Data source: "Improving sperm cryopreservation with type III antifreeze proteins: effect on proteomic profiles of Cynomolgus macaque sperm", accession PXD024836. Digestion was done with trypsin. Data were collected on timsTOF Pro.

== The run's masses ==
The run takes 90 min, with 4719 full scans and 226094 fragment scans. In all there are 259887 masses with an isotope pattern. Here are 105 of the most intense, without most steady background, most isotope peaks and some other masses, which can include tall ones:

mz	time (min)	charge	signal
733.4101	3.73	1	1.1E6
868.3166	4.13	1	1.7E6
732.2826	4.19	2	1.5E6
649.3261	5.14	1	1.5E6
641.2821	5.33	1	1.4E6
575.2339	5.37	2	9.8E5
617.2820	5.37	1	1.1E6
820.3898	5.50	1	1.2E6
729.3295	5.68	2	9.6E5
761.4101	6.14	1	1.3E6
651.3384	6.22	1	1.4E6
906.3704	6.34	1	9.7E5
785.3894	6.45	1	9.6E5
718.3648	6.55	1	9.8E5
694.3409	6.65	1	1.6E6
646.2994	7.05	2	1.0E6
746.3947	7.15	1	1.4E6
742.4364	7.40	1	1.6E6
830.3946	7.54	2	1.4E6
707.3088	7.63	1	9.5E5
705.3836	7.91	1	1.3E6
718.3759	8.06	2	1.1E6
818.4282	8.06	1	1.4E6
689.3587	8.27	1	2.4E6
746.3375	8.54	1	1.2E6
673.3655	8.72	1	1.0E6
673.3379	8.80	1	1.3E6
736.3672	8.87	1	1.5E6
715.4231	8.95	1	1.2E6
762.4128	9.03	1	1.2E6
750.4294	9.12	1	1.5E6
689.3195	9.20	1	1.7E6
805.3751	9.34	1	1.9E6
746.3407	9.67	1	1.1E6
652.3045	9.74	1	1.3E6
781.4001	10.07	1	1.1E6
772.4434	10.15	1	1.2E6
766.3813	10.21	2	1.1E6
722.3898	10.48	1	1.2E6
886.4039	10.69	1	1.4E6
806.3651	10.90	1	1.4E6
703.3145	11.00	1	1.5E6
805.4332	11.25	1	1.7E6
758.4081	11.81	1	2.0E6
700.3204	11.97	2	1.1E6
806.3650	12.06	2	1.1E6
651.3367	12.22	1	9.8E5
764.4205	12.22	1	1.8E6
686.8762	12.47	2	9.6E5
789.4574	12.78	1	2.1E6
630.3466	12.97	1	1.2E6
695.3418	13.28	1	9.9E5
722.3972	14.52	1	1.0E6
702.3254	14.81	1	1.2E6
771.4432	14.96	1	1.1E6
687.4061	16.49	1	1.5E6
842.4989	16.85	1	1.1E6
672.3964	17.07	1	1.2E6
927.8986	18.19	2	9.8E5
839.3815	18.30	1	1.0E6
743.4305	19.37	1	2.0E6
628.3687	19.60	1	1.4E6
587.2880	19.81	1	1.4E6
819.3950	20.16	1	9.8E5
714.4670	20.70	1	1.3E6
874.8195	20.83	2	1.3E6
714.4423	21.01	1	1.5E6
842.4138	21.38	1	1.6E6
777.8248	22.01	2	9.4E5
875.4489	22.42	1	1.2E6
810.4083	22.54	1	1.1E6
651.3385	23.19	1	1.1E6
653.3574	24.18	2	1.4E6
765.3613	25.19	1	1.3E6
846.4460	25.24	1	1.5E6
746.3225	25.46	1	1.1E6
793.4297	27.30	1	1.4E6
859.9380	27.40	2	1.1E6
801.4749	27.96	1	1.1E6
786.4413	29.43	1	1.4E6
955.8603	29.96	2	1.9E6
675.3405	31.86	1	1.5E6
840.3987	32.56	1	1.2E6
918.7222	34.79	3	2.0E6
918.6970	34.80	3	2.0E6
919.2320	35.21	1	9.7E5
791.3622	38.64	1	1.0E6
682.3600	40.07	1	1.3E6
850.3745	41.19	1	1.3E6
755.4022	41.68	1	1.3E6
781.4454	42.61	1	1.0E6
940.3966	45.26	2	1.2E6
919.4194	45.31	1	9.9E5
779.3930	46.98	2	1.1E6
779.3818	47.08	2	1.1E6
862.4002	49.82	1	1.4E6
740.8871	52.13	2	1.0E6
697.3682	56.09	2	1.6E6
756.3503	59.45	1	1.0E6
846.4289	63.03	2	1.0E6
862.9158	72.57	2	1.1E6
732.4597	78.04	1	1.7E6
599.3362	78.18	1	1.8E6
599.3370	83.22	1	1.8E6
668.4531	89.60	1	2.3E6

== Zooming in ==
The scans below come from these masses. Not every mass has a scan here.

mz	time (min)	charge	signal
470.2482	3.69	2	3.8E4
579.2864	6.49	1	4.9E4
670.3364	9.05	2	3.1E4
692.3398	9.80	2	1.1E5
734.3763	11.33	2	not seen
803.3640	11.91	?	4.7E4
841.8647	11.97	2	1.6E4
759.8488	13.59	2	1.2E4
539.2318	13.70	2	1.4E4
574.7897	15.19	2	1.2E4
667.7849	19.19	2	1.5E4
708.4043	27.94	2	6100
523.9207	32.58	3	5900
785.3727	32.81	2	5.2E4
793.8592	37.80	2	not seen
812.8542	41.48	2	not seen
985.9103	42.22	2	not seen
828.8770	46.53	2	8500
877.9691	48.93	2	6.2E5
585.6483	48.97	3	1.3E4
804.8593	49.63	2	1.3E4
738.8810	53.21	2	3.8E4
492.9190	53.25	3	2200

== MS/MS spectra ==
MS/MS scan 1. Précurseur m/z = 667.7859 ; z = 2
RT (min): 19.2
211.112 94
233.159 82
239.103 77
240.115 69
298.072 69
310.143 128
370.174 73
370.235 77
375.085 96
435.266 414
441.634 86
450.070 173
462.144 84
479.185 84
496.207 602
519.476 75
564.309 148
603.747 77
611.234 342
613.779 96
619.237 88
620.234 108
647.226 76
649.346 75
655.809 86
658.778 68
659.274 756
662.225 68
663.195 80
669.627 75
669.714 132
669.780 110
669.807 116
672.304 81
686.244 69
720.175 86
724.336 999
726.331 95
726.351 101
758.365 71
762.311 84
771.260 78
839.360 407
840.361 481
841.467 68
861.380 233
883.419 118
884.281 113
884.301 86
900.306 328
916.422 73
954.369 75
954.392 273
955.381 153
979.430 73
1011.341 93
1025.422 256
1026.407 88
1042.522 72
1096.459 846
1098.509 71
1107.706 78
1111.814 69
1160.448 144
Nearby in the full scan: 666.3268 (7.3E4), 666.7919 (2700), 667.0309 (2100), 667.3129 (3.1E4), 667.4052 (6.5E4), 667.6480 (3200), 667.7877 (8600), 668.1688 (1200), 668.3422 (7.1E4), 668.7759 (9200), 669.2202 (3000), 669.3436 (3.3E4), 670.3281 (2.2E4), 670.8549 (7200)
Explained peaks: nothing assigned
Best hit: unidentified

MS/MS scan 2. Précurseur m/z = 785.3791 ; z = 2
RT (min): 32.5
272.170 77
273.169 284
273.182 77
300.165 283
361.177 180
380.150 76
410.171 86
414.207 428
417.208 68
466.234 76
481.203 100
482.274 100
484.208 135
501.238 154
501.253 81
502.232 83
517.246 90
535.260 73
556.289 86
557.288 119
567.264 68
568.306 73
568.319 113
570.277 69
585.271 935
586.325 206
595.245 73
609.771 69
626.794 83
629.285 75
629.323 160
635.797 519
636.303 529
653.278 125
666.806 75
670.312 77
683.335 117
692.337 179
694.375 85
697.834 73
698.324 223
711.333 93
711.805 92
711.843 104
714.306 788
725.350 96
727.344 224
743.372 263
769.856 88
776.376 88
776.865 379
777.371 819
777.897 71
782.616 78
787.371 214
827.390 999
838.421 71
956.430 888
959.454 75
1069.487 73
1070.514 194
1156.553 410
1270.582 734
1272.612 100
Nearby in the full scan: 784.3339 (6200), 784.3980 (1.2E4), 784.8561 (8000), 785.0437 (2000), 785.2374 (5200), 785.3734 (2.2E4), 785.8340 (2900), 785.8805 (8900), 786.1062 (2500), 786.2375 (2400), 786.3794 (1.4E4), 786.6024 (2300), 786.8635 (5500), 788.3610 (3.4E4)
Explained peaks:
- y(3) +ADR, 361.177
- y(5) +SH, 585.271
- y(6) +E, 714.306
- y(7) +L, 827.390
- y(8) +E, 956.430
- y(9) 2+ +L, 535.260
- y(10) +S, 1156.553
- y(11) +N, 1270.582
- y(11) 2+, 635.797
- y(12) 2+ +L, 692.337
- b(2) +WL, 300.165
- b(3) +N, 414.207
- b(4) +S, 501.238
- b(6) +LE, 743.372
- b(12) 2+, 698.324
- y(4)-NH3, 481.203
- y(5)-H2O, 567.264
- y(11)-H2O 2+, 626.794
- y(12)-H2O 2+, 683.335
- b(4)-NH3, 484.208
- b(6)-H2O, 725.350
- b(7)-H2O, 838.421
- a(2), 272.170
- precursor-H2O 2+, 776.376
- precursor-NH3 2+, 776.865
- y(11) 2+ isotope, 636.303
Best hit: WLNSLELESHADR (almost certain, 99%)

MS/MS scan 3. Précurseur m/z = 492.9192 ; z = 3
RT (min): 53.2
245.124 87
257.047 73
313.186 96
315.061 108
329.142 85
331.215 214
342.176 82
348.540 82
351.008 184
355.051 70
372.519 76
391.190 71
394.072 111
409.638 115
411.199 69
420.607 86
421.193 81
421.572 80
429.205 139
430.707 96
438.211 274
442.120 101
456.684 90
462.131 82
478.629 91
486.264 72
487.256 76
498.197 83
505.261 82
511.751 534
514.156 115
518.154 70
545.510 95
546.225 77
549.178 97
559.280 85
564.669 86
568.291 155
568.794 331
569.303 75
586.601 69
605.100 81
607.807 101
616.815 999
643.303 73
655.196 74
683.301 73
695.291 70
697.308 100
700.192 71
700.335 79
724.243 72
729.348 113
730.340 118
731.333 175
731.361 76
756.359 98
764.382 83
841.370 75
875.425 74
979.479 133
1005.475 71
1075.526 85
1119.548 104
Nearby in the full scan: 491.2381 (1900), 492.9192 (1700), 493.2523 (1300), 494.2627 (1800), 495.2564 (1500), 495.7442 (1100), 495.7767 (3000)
Explained peaks:
- y(2) +RR, 331.215
- y(7), 875.425
- y(7) 2+, 438.211
- y(8) 2+ +F, 511.751
- y(9) 2+ +L, 568.291
- y(10) 2+ +P, 616.815
- b(2) +LM, 245.124
- b(3) +P, 342.176
- y(6)-H2O, 729.348
- y(6)-NH3, 730.340
- y(7)-H2O 2+, 429.205
- y(8)-NH3, 1005.475
- y(9)-H2O 2+, 559.280
- y(10)-H2O 2+, 607.807
- b(11)-NH3 2+, 643.303
- precursor-NH3 3+, 487.256
- internal QAE, 329.142
- internal PLFQ, 486.264
Best hit: LMPLFQAETDRR (highly likely, 90%)

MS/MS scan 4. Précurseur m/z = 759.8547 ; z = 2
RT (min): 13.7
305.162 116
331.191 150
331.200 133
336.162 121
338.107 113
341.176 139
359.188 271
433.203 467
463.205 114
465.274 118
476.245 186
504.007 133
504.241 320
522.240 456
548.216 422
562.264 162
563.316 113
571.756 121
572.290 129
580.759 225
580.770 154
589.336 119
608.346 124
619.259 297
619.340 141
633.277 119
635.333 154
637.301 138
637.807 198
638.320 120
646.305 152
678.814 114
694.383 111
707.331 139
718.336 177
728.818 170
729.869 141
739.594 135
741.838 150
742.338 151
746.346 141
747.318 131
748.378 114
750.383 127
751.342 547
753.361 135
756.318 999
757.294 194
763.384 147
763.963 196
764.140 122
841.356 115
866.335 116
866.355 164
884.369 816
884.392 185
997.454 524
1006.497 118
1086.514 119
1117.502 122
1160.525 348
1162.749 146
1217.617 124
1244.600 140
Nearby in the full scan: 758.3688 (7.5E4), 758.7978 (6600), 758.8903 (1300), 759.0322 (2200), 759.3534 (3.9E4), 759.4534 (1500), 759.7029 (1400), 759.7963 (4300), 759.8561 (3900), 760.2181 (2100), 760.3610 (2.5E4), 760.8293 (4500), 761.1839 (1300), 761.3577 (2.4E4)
Explained peaks:
- y(3) +EER, 433.203
- y(4) +D, 548.216
- y(5) +A, 619.259
- y(6) +H, 756.318
- y(7) +Q, 884.392
- y(8) +L, 997.454
- y(9) +Y, 1160.525
- y(9) 2+, 580.770
- y(10) 2+ +I, 637.301
- b(4), 359.188
- b(5) +Y, 522.240
- b(6) +L, 635.333
- b(7) +Q, 763.384
- b(10) +HAD, 1086.514
- y(7)-H2O, 866.355
- y(9)-H2O 2+, 571.756
- y(11)-H2O 2+, 678.814
- y(12)-H2O 2+, 707.331
- b(4)-H2O, 341.176
- b(5)-H2O, 504.241
- a(4), 331.191
- precursor-NH3 2+, 751.342
- y(10) 2+ isotope, 637.807
Best hit: SGTIYLQHADEER (almost certain, 99%)

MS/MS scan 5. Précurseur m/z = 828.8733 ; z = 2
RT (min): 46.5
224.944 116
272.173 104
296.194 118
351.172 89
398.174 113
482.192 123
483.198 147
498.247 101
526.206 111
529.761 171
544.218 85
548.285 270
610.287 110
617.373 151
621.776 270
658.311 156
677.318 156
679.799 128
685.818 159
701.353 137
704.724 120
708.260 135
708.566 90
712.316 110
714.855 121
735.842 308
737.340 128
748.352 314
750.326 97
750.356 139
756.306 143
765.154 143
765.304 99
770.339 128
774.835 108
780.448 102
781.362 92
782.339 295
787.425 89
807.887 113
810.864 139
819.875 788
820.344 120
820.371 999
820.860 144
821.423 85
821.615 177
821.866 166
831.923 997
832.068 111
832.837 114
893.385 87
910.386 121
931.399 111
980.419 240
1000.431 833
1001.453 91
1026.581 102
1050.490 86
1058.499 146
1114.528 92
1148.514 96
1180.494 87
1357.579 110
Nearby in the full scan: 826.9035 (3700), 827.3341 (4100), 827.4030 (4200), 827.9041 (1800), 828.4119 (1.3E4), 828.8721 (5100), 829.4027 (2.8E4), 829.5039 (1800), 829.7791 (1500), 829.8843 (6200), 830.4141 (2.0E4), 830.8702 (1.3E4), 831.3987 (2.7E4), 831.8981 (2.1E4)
Explained peaks:
- y(4), 548.285
- y(5) +E, 677.318
- y(6) +A, 748.352
- y(8) +DH, 1000.431
- y(10) 2+ +EI, 621.776
- y(11) +D, 1357.579
- y(12) 2+ +L, 735.842
- b(5), 544.218
- b(9), 980.419
- b(5)-H2O, 526.206
- precursor-H2O 2+, 819.875
- precursor-NH3 2+, 820.371
Best hit: EGLDEIDHAEMELR (highly likely, 90%)

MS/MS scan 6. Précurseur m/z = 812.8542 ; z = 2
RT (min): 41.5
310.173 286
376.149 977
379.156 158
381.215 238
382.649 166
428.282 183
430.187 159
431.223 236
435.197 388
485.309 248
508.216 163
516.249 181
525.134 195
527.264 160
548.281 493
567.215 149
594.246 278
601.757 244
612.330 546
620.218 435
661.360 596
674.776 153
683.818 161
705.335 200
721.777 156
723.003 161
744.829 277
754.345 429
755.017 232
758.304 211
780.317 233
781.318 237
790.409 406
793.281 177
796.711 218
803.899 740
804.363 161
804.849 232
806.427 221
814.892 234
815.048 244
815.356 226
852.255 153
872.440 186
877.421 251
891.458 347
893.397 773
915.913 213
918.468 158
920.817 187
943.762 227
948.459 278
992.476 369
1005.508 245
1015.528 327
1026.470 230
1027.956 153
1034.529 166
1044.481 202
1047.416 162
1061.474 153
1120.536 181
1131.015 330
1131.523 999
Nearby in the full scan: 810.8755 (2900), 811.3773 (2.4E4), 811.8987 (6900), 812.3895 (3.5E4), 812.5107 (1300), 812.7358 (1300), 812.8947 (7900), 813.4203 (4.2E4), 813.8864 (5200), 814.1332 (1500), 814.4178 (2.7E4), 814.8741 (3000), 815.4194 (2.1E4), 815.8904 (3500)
Explained peaks:
- y(3) +EMR, 435.197
- y(4) +I, 548.281
- y(5) +L, 661.360
- y(6) +E, 790.409
- y(7) +T, 891.458
- y(8) +N, 1005.508
- y(9) +D, 1120.536
- b(3) +M[+15.9949]DL, 376.149
- b(5) +ED, 620.218
- precursor-NH3 2+, 804.363
Best hit: M[+15.9949]DLEDNTELIEMR (almost certain, 99%)

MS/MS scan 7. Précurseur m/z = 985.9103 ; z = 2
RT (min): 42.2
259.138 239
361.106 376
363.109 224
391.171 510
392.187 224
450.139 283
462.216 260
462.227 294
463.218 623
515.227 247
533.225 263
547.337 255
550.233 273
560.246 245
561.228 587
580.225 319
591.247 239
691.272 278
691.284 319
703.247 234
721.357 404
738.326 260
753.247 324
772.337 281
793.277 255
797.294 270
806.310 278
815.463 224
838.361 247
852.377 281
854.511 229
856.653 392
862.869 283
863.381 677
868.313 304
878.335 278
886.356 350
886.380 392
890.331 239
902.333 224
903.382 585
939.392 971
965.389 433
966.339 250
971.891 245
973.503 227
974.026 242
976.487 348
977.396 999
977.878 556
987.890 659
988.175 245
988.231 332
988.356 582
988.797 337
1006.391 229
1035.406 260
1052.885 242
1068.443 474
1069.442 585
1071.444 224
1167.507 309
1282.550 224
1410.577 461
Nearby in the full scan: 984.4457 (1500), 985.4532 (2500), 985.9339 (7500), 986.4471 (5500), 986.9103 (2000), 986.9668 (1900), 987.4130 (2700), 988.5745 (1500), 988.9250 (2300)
Explained peaks:
- y(4), 462.216
- y(6) +FE, 738.326
- y(7) +N, 852.377
- y(8) +S, 939.392
- y(9) +E, 1068.443
- y(10) +V, 1167.507
- y(12) +EN, 1410.577
- y(15) 2+ +NSL, 862.869
- b(5), 561.228
- b(8) +ENV, 903.382
- b(8)-NH3, 886.356
- precursor-NH3 2+, 977.396
- y(9) isotope, 1069.442
Best hit: MDNSLENVESNFEADEK (almost certain, 99%)

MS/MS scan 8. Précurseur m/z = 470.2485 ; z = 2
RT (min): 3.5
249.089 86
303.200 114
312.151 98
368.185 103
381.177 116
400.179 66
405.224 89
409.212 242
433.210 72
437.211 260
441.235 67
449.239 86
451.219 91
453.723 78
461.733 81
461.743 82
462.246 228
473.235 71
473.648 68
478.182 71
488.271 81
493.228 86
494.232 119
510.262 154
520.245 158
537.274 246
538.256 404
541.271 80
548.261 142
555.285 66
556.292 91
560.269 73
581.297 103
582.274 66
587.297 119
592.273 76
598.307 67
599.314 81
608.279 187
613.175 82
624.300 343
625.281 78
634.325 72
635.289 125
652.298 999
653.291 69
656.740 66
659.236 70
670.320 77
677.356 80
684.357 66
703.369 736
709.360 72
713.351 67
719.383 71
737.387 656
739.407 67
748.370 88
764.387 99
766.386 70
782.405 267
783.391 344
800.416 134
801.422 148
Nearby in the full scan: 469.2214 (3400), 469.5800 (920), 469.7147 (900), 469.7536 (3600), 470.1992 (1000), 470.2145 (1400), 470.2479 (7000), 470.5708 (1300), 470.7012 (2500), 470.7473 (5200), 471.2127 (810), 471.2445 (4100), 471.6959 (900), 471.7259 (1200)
Explained peaks: nothing assigned
Best hit: none found

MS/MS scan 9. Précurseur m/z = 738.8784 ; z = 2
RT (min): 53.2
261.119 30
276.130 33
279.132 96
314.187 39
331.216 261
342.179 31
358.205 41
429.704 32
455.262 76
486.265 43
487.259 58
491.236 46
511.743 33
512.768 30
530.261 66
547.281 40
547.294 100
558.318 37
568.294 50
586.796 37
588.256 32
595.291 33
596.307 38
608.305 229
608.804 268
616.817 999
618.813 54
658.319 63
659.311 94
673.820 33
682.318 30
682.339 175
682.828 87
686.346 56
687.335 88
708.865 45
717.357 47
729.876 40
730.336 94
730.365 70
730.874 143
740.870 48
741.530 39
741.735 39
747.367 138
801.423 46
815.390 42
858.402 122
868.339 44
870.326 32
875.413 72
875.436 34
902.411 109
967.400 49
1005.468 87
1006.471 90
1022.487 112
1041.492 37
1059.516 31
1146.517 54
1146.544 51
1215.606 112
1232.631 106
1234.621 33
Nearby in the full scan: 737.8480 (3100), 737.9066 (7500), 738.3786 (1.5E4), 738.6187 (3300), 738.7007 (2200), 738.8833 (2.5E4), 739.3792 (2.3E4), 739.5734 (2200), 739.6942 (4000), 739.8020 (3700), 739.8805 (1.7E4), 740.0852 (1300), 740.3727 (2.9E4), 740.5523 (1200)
Same neutral mass as scan 3, at another charge and at about the same time. Recurring here: that scan's b(3), y(2), y(7), y(8) 2+, y(9) 2+ and y(10) 2+.
Explained peaks:
- y(2) +RR, 331.216
- y(4) +TD, 547.294
- y(6) +AE, 747.367
- y(7) +Q, 875.436
- y(8) +F, 1022.487
- y(8) 2+, 511.743
- y(9) 2+ +L, 568.294
- y(10) +P, 1232.631
- y(10) 2+, 616.817
- y(11) 2+ +M, 682.339
- b(3) +LMP, 342.179
- b(4) +L, 455.262
- b(7) +FQA, 801.423
- b(10) +ETD, 1146.544
- y(4)-NH3, 530.261
- y(5)-H2O, 658.319
- y(5)-NH3, 659.311
- y(6)-NH3, 730.336
- y(7)-NH3, 858.402
- y(7)-NH3 2+, 429.704
- y(8)-NH3, 1005.468
- y(10)-NH3, 1215.606
- y(10)-NH3 2+, 608.305
- y(11)-NH3 2+, 673.820
- a(3), 314.187
- precursor-H2O 2+, 729.876
- precursor-NH3 2+, 730.365
- internal FQ, 276.130
- internal PLFQ, 486.265
- internal PLFQAE, 686.346
- y(10)-NH3 2+ isotope, 608.804
- y(8)-NH3 isotope, 1006.471
Best hit: LMPLFQAETDRR (almost certain, 99%)

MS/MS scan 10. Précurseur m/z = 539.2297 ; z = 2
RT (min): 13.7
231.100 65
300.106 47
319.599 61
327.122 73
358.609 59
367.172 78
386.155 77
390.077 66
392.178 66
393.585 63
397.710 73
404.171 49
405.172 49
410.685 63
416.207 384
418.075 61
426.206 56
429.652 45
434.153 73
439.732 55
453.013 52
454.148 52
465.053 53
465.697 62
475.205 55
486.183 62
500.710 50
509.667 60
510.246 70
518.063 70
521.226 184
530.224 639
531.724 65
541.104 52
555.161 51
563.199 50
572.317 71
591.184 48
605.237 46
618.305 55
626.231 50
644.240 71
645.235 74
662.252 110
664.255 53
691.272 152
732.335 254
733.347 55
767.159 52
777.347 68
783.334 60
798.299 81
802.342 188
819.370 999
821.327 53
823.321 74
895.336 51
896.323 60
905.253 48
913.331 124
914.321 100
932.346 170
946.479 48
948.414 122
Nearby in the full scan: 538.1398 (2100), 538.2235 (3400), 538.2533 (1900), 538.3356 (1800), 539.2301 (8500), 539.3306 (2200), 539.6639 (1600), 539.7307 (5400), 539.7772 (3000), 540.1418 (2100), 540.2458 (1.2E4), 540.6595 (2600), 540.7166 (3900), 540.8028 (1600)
Explained peaks:
- y(4), 416.207
- y(5) +R, 572.317
- y(6) +C[+57.0215], 732.335
- y(7) +S, 819.370
- y(8) +E, 948.414
- b(5), 662.252
- y(7)-NH3, 802.342
- y(8)-H2O 2+, 465.697
- b(5)-H2O, 644.240
- b(5)-NH3, 645.235
- b(7)-H2O, 798.299
- b(8)-H2O, 913.331
- b(8)-NH3, 914.321
- a(2), 231.100
- precursor-H2O 2+, 530.224
- internal RPGD, 426.206
Best hit: EESC[+57.0215]RPGDK (almost certain, 99%)

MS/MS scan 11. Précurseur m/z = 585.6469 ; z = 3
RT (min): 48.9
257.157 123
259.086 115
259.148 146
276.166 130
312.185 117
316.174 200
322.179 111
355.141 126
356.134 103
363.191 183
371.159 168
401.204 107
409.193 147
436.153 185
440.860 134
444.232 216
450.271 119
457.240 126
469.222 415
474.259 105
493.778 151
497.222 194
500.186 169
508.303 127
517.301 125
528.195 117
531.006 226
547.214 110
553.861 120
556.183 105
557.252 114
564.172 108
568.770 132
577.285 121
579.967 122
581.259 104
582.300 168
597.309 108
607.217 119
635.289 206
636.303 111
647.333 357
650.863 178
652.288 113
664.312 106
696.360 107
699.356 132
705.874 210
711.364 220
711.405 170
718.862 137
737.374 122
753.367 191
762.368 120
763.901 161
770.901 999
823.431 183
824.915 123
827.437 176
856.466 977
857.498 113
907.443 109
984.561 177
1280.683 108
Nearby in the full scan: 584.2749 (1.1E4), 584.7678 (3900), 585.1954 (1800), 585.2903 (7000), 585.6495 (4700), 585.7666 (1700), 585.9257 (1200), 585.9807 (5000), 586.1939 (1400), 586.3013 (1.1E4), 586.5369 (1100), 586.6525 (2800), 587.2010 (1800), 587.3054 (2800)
Explained peaks:
- y(4), 517.301
- y(4) 2+, 259.148
- y(7) +PIE, 856.466
- y(8) +K, 984.561
- y(12) 2+, 770.901
- y(13) 2+ +I, 827.437
- b(4), 457.240
- y(2)-H2O, 257.157
- y(10)-H2O, 1280.683
- b(6)-H2O, 753.367
- precursor-NH3 3+, 579.967
- internal PIEE, 469.222
Best hit: TINQQWKPIEELQK (highly likely, 85%)

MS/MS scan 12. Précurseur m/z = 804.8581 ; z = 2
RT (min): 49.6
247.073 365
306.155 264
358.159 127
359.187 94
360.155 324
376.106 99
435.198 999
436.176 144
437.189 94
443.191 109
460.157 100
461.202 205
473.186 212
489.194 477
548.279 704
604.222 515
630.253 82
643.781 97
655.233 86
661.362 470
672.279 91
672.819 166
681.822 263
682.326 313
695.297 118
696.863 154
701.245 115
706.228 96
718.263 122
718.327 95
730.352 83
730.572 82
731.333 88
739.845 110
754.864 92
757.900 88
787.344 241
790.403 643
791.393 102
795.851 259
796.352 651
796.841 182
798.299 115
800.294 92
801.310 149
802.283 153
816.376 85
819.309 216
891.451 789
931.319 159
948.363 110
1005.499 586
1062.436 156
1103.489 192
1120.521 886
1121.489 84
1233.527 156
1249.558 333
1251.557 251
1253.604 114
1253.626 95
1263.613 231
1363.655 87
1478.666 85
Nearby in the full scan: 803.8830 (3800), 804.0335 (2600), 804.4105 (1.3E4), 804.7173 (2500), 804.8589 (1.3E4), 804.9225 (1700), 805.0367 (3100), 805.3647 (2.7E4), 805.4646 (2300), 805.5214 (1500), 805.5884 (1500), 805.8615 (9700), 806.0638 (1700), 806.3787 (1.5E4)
Compared with scan 6, the neutral mass is about 15.99 Da lighter. The peaks in common include that scan's y(3), y(4), y(5), y(6), y(7), y(8) and y(9). Shifted by that mass: scan 6's b(3) to 360.155, b(5) to 604.222.
Explained peaks:
- y(2) +MR, 306.155
- y(3) +E, 435.198
- y(4) +I, 548.279
- y(5) +L, 661.362
- y(6) +E, 790.403
- y(7) +T, 891.451
- y(8) +N, 1005.499
- y(9) +D, 1120.521
- y(10) +E, 1249.558
- y(11) 2+ +L, 681.822
- b(2) +MD, 247.073
- b(3) +L, 360.155
- b(4) +E, 489.194
- b(5) +D, 604.222
- b(6) +N, 718.263
- b(7) +T, 819.309
- y(9)-NH3, 1103.489
- y(11)-H2O 2+, 672.819
- b(7)-NH3, 802.283
- b(8)-NH3, 931.319
- a(4), 461.202
- precursor-H2O 2+, 795.851
- internal DLE, 358.159
- internal DLED, 473.186
- y(11) 2+ isotope, 682.326
Best hit: MDLEDNTELIEMR (almost certain, 99%)

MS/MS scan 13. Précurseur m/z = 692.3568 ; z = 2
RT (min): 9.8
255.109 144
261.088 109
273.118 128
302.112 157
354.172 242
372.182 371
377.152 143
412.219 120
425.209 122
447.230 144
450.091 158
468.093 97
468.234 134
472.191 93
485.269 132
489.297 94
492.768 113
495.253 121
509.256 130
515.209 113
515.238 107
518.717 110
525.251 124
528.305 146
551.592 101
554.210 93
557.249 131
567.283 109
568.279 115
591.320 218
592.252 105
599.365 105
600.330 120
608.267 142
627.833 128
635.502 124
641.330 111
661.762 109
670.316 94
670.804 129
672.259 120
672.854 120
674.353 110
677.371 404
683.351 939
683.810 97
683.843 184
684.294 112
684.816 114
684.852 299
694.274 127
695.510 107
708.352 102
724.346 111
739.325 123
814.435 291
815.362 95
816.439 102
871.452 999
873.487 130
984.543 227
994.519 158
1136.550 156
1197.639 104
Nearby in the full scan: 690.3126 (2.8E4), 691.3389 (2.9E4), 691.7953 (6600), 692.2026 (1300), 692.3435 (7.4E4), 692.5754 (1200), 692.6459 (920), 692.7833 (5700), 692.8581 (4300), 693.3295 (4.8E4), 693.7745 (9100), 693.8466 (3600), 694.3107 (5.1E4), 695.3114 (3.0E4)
Explained peaks:
- y(5), 489.297
- y(7) +ST, 677.371
- y(8) +H, 814.435
- y(9) +G, 871.452
- y(10) +L, 984.543
- y(10) 2+, 492.768
- y(12) +NV, 1197.639
- y(13) 2+ +G, 627.833
- b(7) 2+, 354.172
- b(12), 1136.550
- b(5)-H2O, 495.253
- a(3), 273.118
- precursor-H2O 2+, 683.351
- precursor-NH3 2+, 683.843
Best hit: EGNVLGHSTIAGTK (almost certain, 99%)

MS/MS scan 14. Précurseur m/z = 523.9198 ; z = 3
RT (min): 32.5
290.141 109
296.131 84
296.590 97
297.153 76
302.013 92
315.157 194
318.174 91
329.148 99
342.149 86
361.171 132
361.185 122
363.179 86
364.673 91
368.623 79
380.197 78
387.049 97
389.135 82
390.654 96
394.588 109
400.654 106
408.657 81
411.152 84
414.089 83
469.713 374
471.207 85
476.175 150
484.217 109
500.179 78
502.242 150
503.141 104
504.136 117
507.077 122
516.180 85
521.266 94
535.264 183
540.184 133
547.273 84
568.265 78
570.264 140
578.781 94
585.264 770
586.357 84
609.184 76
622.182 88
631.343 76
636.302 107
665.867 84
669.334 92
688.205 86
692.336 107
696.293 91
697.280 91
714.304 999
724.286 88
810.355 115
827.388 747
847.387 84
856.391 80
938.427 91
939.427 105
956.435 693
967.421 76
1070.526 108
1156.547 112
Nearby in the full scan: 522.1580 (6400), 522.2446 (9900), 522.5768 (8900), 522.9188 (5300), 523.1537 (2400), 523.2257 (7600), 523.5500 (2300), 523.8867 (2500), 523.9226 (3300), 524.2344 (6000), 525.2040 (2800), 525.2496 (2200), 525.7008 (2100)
The same neutral mass as scan 2, at another charge and at about the same time. The peaks in common include scan 2's y(3), y(5), y(6), y(7), y(8), y(9) 2+, y(10) and y(12) 2+.
Explained peaks:
- y(2) +DR, 290.141
- y(3) +A, 361.185
- y(5) +SH, 585.264
- y(6) +E, 714.304
- y(7) +L, 827.388
- y(8) +E, 956.435
- y(9) 2+ +L, 535.264
- y(10) +S, 1156.547
- y(10) 2+, 578.781
- y(12) 2+ +LN, 692.336
- y(6)-H2O, 696.293
- y(6)-NH3, 697.280
- y(7)-NH3, 810.355
- y(8)-H2O, 938.427
- y(8)-NH3, 939.427
- y(8)-H2O 2+, 469.713
- y(10)-NH3 2+, 570.264
- b(4)-NH3, 484.217
- internal SHA, 296.131
Best hit: WLNSLELESHADR (almost certain, 99%)

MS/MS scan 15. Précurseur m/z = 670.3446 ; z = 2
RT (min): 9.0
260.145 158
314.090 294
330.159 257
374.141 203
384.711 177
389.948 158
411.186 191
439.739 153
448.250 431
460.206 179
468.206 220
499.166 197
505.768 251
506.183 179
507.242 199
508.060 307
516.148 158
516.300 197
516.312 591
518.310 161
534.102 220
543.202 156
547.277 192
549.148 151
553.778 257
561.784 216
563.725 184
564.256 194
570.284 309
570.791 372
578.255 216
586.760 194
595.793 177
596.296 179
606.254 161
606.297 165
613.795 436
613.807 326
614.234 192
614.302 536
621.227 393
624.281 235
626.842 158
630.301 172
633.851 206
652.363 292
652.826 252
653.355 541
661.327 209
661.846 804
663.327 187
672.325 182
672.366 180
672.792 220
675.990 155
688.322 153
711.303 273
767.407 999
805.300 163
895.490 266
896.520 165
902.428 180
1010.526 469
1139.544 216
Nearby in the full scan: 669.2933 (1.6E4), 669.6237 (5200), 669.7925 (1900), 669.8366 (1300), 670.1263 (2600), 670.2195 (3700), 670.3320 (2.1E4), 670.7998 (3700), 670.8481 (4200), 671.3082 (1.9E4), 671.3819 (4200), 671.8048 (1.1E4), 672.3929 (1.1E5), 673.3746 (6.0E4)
Explained peaks:
- y(4), 516.312
- y(5) +H, 653.355
- y(6) +N, 767.407
- y(7) +K, 895.490
- y(7) 2+, 448.250
- y(8) +D, 1010.526
- y(8) 2+, 505.768
- y(9) +E, 1139.544
- y(9) 2+, 570.284
- y(10) 2+ +S, 613.807
- b(3) +LSE, 330.159
- y(7)-NH3 2+, 439.739
- y(9)-NH3 2+, 561.784
- b(8)-H2O 2+, 468.206
- precursor-H2O 2+, 661.327
- precursor-NH3 2+, 661.846
Best hit: LSEDKNHEVLR (almost certain, 99%)

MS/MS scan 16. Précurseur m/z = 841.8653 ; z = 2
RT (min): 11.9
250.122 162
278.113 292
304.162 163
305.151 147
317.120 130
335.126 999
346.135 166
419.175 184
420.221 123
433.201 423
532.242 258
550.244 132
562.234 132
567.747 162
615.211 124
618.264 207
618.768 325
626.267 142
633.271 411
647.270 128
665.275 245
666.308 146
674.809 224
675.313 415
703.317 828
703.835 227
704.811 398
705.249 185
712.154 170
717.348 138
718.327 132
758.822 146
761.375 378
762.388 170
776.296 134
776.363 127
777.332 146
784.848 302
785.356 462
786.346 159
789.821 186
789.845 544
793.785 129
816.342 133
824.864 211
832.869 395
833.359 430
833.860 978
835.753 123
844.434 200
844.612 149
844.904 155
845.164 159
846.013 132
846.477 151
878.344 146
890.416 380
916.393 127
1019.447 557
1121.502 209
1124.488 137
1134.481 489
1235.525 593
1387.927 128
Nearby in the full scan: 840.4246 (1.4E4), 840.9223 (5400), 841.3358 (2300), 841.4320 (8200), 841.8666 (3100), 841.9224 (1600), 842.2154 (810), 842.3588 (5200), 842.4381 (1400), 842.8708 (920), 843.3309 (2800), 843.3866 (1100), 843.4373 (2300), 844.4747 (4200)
Explained peaks:
- y(2) +ER, 304.162
- y(3) +E, 433.201
- y(4) +E, 562.234
- y(5) +A, 633.271
- y(6) +K, 761.375
- y(7) +E, 890.416
- y(8) +E, 1019.447
- y(9) +D, 1134.481
- y(9) 2+, 567.747
- y(10) +T, 1235.525
- y(10) 2+, 618.264
- y(11) 2+ +L, 674.809
- y(12) 2+ +G, 703.317
- y(13) 2+ +Y, 784.848
- b(2) +NY, 278.113
- b(3) +G, 335.126
- b(10), 1121.502
- y(11)-NH3 2+, 666.308
- b(3)-H2O, 317.120
- b(5)-NH3, 532.242
- b(6)-NH3, 647.270
- b(7)-NH3, 776.296
- a(2), 250.122
- precursor-H2O 2+, 832.869
- precursor-NH3 2+, 833.359
- y(13) 2+ isotope, 785.356
Best hit: NYGLTDEEKAEEER (almost certain, 99%)

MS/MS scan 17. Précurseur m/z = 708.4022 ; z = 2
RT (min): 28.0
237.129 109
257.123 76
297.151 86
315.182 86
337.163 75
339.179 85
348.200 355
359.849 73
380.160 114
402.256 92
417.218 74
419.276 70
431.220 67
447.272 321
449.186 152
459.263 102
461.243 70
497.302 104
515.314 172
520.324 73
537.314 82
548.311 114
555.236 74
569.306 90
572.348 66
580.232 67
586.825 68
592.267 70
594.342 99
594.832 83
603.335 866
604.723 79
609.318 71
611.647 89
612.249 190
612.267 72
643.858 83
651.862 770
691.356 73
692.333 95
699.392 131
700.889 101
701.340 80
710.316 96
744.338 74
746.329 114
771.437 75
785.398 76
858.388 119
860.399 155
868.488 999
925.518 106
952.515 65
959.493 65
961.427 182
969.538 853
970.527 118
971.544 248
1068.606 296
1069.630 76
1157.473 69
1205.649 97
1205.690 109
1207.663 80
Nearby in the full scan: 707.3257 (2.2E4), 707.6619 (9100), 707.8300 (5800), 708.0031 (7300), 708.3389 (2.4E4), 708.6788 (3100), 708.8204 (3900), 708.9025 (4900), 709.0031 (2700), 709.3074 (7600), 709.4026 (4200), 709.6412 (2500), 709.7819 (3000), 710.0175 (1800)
Explained peaks:
- y(4), 459.263
- y(5) +I, 572.348
- y(7) +AQ, 771.437
- y(8) +P, 868.488
- y(9) +T, 969.538
- y(10) +V, 1068.606
- y(11) +H, 1205.649
- y(11) 2+, 603.335
- y(12) 2+ +P, 651.862
- b(3) +LPH, 348.200
- b(4) +V, 447.272
- b(5) +T, 548.311
- y(9)-NH3, 952.515
- precursor-H2O 2+, 699.392
- internal PAQ, 297.151
Best hit: LPHVTPAQIVNAR (almost certain, 99%)

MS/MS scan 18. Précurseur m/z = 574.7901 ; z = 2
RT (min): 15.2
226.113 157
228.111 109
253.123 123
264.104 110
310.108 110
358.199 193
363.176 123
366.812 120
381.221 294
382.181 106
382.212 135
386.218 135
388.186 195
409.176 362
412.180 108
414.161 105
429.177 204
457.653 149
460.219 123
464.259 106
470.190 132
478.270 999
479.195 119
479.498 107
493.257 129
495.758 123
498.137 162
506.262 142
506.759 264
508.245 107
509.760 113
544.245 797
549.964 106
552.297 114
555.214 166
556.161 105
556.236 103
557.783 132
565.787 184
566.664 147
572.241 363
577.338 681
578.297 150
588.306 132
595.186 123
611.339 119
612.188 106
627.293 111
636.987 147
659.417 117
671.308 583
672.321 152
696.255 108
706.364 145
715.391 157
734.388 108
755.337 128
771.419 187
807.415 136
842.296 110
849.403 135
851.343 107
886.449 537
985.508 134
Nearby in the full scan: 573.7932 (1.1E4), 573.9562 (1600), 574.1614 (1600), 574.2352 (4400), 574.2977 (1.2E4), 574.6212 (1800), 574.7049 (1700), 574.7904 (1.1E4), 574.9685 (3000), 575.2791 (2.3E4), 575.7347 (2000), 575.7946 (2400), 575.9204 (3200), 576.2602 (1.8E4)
Explained peaks:
- y(2) +PH, 253.123
- y(3) +K, 381.221
- y(4) +P, 478.270
- y(5) +V, 577.338
- y(7) +GH, 771.419
- y(7) 2+, 386.218
- y(8) +D, 886.449
- y(9) +V, 985.508
- y(9) 2+, 493.257
- b(5), 572.241
- b(6) +V, 671.308
- a(5), 544.245
- precursor-H2O 2+, 565.787
- internal VDGH, 409.176
Best hit: YVDGHVPKPH (almost certain, 99%)

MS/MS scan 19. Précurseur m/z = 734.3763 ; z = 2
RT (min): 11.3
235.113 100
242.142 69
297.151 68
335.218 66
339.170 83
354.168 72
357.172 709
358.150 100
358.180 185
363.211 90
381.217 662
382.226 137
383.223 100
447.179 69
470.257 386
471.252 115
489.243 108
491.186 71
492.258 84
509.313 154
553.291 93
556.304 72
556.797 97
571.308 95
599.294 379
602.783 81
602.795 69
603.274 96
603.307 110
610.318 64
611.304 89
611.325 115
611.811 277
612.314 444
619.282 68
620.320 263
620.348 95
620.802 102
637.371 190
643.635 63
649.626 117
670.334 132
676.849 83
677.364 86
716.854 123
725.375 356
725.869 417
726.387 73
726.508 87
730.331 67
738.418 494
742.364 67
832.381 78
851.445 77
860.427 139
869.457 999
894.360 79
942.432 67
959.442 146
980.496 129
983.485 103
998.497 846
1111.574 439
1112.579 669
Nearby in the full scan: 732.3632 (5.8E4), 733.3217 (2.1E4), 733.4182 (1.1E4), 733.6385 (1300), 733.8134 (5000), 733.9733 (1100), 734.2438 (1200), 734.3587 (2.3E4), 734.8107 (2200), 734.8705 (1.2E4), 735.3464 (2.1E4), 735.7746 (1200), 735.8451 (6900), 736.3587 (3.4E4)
Explained peaks:
- y(3) +PHK, 381.217
- y(4) +K, 509.313
- y(5) +Q, 637.371
- y(6) +T, 738.418
- y(7) +M, 869.457
- y(8) +E, 998.497
- y(9) +L, 1111.574
- y(9) 2+, 556.304
- y(10) 2+ +Q, 620.320
- b(3) +DLQ, 357.172
- b(4) +L, 470.257
- b(5) +E, 599.294
- b(6) +M, 730.331
- b(8) +TQ, 959.442
- y(3)-H2O, 363.211
- y(5)-NH3, 620.348
- y(7)-H2O, 851.445
- y(8)-H2O, 980.496
- y(10)-H2O 2+, 611.325
- y(10)-NH3 2+, 611.811
- precursor-H2O 2+, 725.375
- precursor-NH3 2+, 725.869
- internal MTQK, 489.243
Best hit: DLQLEMTQKPHK (almost certain, 99%)

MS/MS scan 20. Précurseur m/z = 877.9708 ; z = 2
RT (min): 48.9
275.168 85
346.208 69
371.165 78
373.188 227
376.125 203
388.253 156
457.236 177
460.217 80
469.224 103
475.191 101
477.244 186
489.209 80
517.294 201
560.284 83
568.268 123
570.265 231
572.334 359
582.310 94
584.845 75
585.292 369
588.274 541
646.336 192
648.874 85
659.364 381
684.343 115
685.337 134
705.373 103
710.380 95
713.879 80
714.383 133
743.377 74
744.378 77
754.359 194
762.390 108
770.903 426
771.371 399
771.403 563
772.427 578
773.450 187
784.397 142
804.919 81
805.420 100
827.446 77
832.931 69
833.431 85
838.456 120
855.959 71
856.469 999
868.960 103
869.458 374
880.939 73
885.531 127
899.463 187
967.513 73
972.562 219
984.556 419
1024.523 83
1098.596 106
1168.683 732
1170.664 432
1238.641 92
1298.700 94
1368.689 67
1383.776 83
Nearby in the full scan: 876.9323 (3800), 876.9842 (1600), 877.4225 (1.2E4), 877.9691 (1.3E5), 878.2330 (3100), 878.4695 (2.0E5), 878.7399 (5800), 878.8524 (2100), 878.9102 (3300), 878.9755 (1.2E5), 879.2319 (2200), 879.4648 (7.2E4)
The same neutral mass as scan 11, in a different charge state and at about the same time. Recurring here: scan 11's b(4), y(4), y(7), y(8), y(12) 2+ and y(13) 2+.
Explained peaks:
- y(2) +QK, 275.168
- y(3) +L, 388.253
- y(4) +E, 517.294
- y(5) +E, 646.336
- y(7) +PI, 856.469
- y(8) +K, 984.556
- y(10) +QW, 1298.700
- y(11) 2+ +Q, 713.879
- y(12) 2+ +N, 770.903
- y(13) 2+ +I, 827.446
- b(4), 457.236
- b(5) +Q, 585.292
- b(6) +W, 771.371
- b(7) +K, 899.463
- b(10) +PIE, 1238.641
- b(11) 2+ +E, 684.343
- b(13) 2+ +LQ, 804.919
- y(7)-H2O, 838.456
- y(11)-NH3 2+, 705.373
- y(12)-NH3 2+, 762.390
- b(5)-NH3, 568.268
- a(6), 743.377
- precursor-H2O 2+, 868.960
- precursor-NH3 2+, 869.458
- internal NQQ, 371.165
- internal PIEE, 469.224
- internal PIEEL, 582.310
- y(11) 2+ isotope, 714.383
- y(12) 2+ isotope, 771.403
- b(13) 2+ isotope, 805.420
Best hit: TINQQWKPIEELQK (almost certain, 99%)

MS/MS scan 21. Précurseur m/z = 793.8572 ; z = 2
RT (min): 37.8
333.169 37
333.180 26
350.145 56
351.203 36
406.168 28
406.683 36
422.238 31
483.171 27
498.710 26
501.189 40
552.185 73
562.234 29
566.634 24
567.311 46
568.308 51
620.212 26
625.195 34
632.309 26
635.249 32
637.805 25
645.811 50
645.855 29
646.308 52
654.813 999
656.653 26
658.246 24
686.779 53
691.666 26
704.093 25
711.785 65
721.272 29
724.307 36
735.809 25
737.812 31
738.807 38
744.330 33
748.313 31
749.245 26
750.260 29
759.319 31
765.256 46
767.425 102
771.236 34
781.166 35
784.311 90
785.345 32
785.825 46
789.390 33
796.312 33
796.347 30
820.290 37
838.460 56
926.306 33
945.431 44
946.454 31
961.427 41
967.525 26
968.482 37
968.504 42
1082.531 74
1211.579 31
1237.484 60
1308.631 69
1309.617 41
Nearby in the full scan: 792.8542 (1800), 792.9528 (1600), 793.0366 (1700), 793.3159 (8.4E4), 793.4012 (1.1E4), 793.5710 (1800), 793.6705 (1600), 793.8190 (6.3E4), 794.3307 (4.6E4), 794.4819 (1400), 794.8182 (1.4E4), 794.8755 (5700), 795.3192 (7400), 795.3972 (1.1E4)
Explained peaks:
- y(5), 567.311
- y(7) +SL, 767.425
- y(8) +A, 838.460
- y(9) +E, 967.525
- y(10) +D, 1082.531
- y(11) +E, 1211.579
- y(12) +P, 1308.631
- y(12) 2+, 654.813
- b(5), 620.212
- b(6) +E, 749.245
- b(7) +A, 820.290
- y(12)-H2O 2+, 645.811
- y(12)-NH3 2+, 646.308
- precursor-NH3 2+, 785.345
Best hit: YDPEDEASLSLYGK (almost certain, 99%)

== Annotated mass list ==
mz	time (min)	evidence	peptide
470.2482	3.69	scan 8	no label
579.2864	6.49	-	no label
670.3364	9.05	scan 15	LSEDKNHEVLR
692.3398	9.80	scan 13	EGNVLGHSTIAGTK
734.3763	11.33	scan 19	DLQLEMTQKPHK
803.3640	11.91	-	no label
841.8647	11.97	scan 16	NYGLTDEEKAEEER
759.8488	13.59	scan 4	SGTIYLQHADEER
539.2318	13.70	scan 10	EESC[+57.0215]RPGDK
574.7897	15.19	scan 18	YVDGHVPKPH
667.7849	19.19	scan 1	no label
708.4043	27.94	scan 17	LPHVTPAQIVNAR
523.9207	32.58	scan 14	WLNSLELESHADR
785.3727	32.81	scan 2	WLNSLELESHADR
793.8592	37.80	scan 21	YDPEDEASLSLYGK
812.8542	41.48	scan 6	M[+15.9949]DLEDNTELIEMR
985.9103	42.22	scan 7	MDNSLENVESNFEADEK
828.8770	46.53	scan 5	EGLDEIDHAEMELR
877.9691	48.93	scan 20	TINQQWKPIEELQK
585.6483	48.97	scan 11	TINQQWKPIEELQK
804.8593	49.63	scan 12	MDLEDNTELIEMR
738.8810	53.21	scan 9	LMPLFQAETDRR
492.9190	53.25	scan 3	LMPLFQAETDRR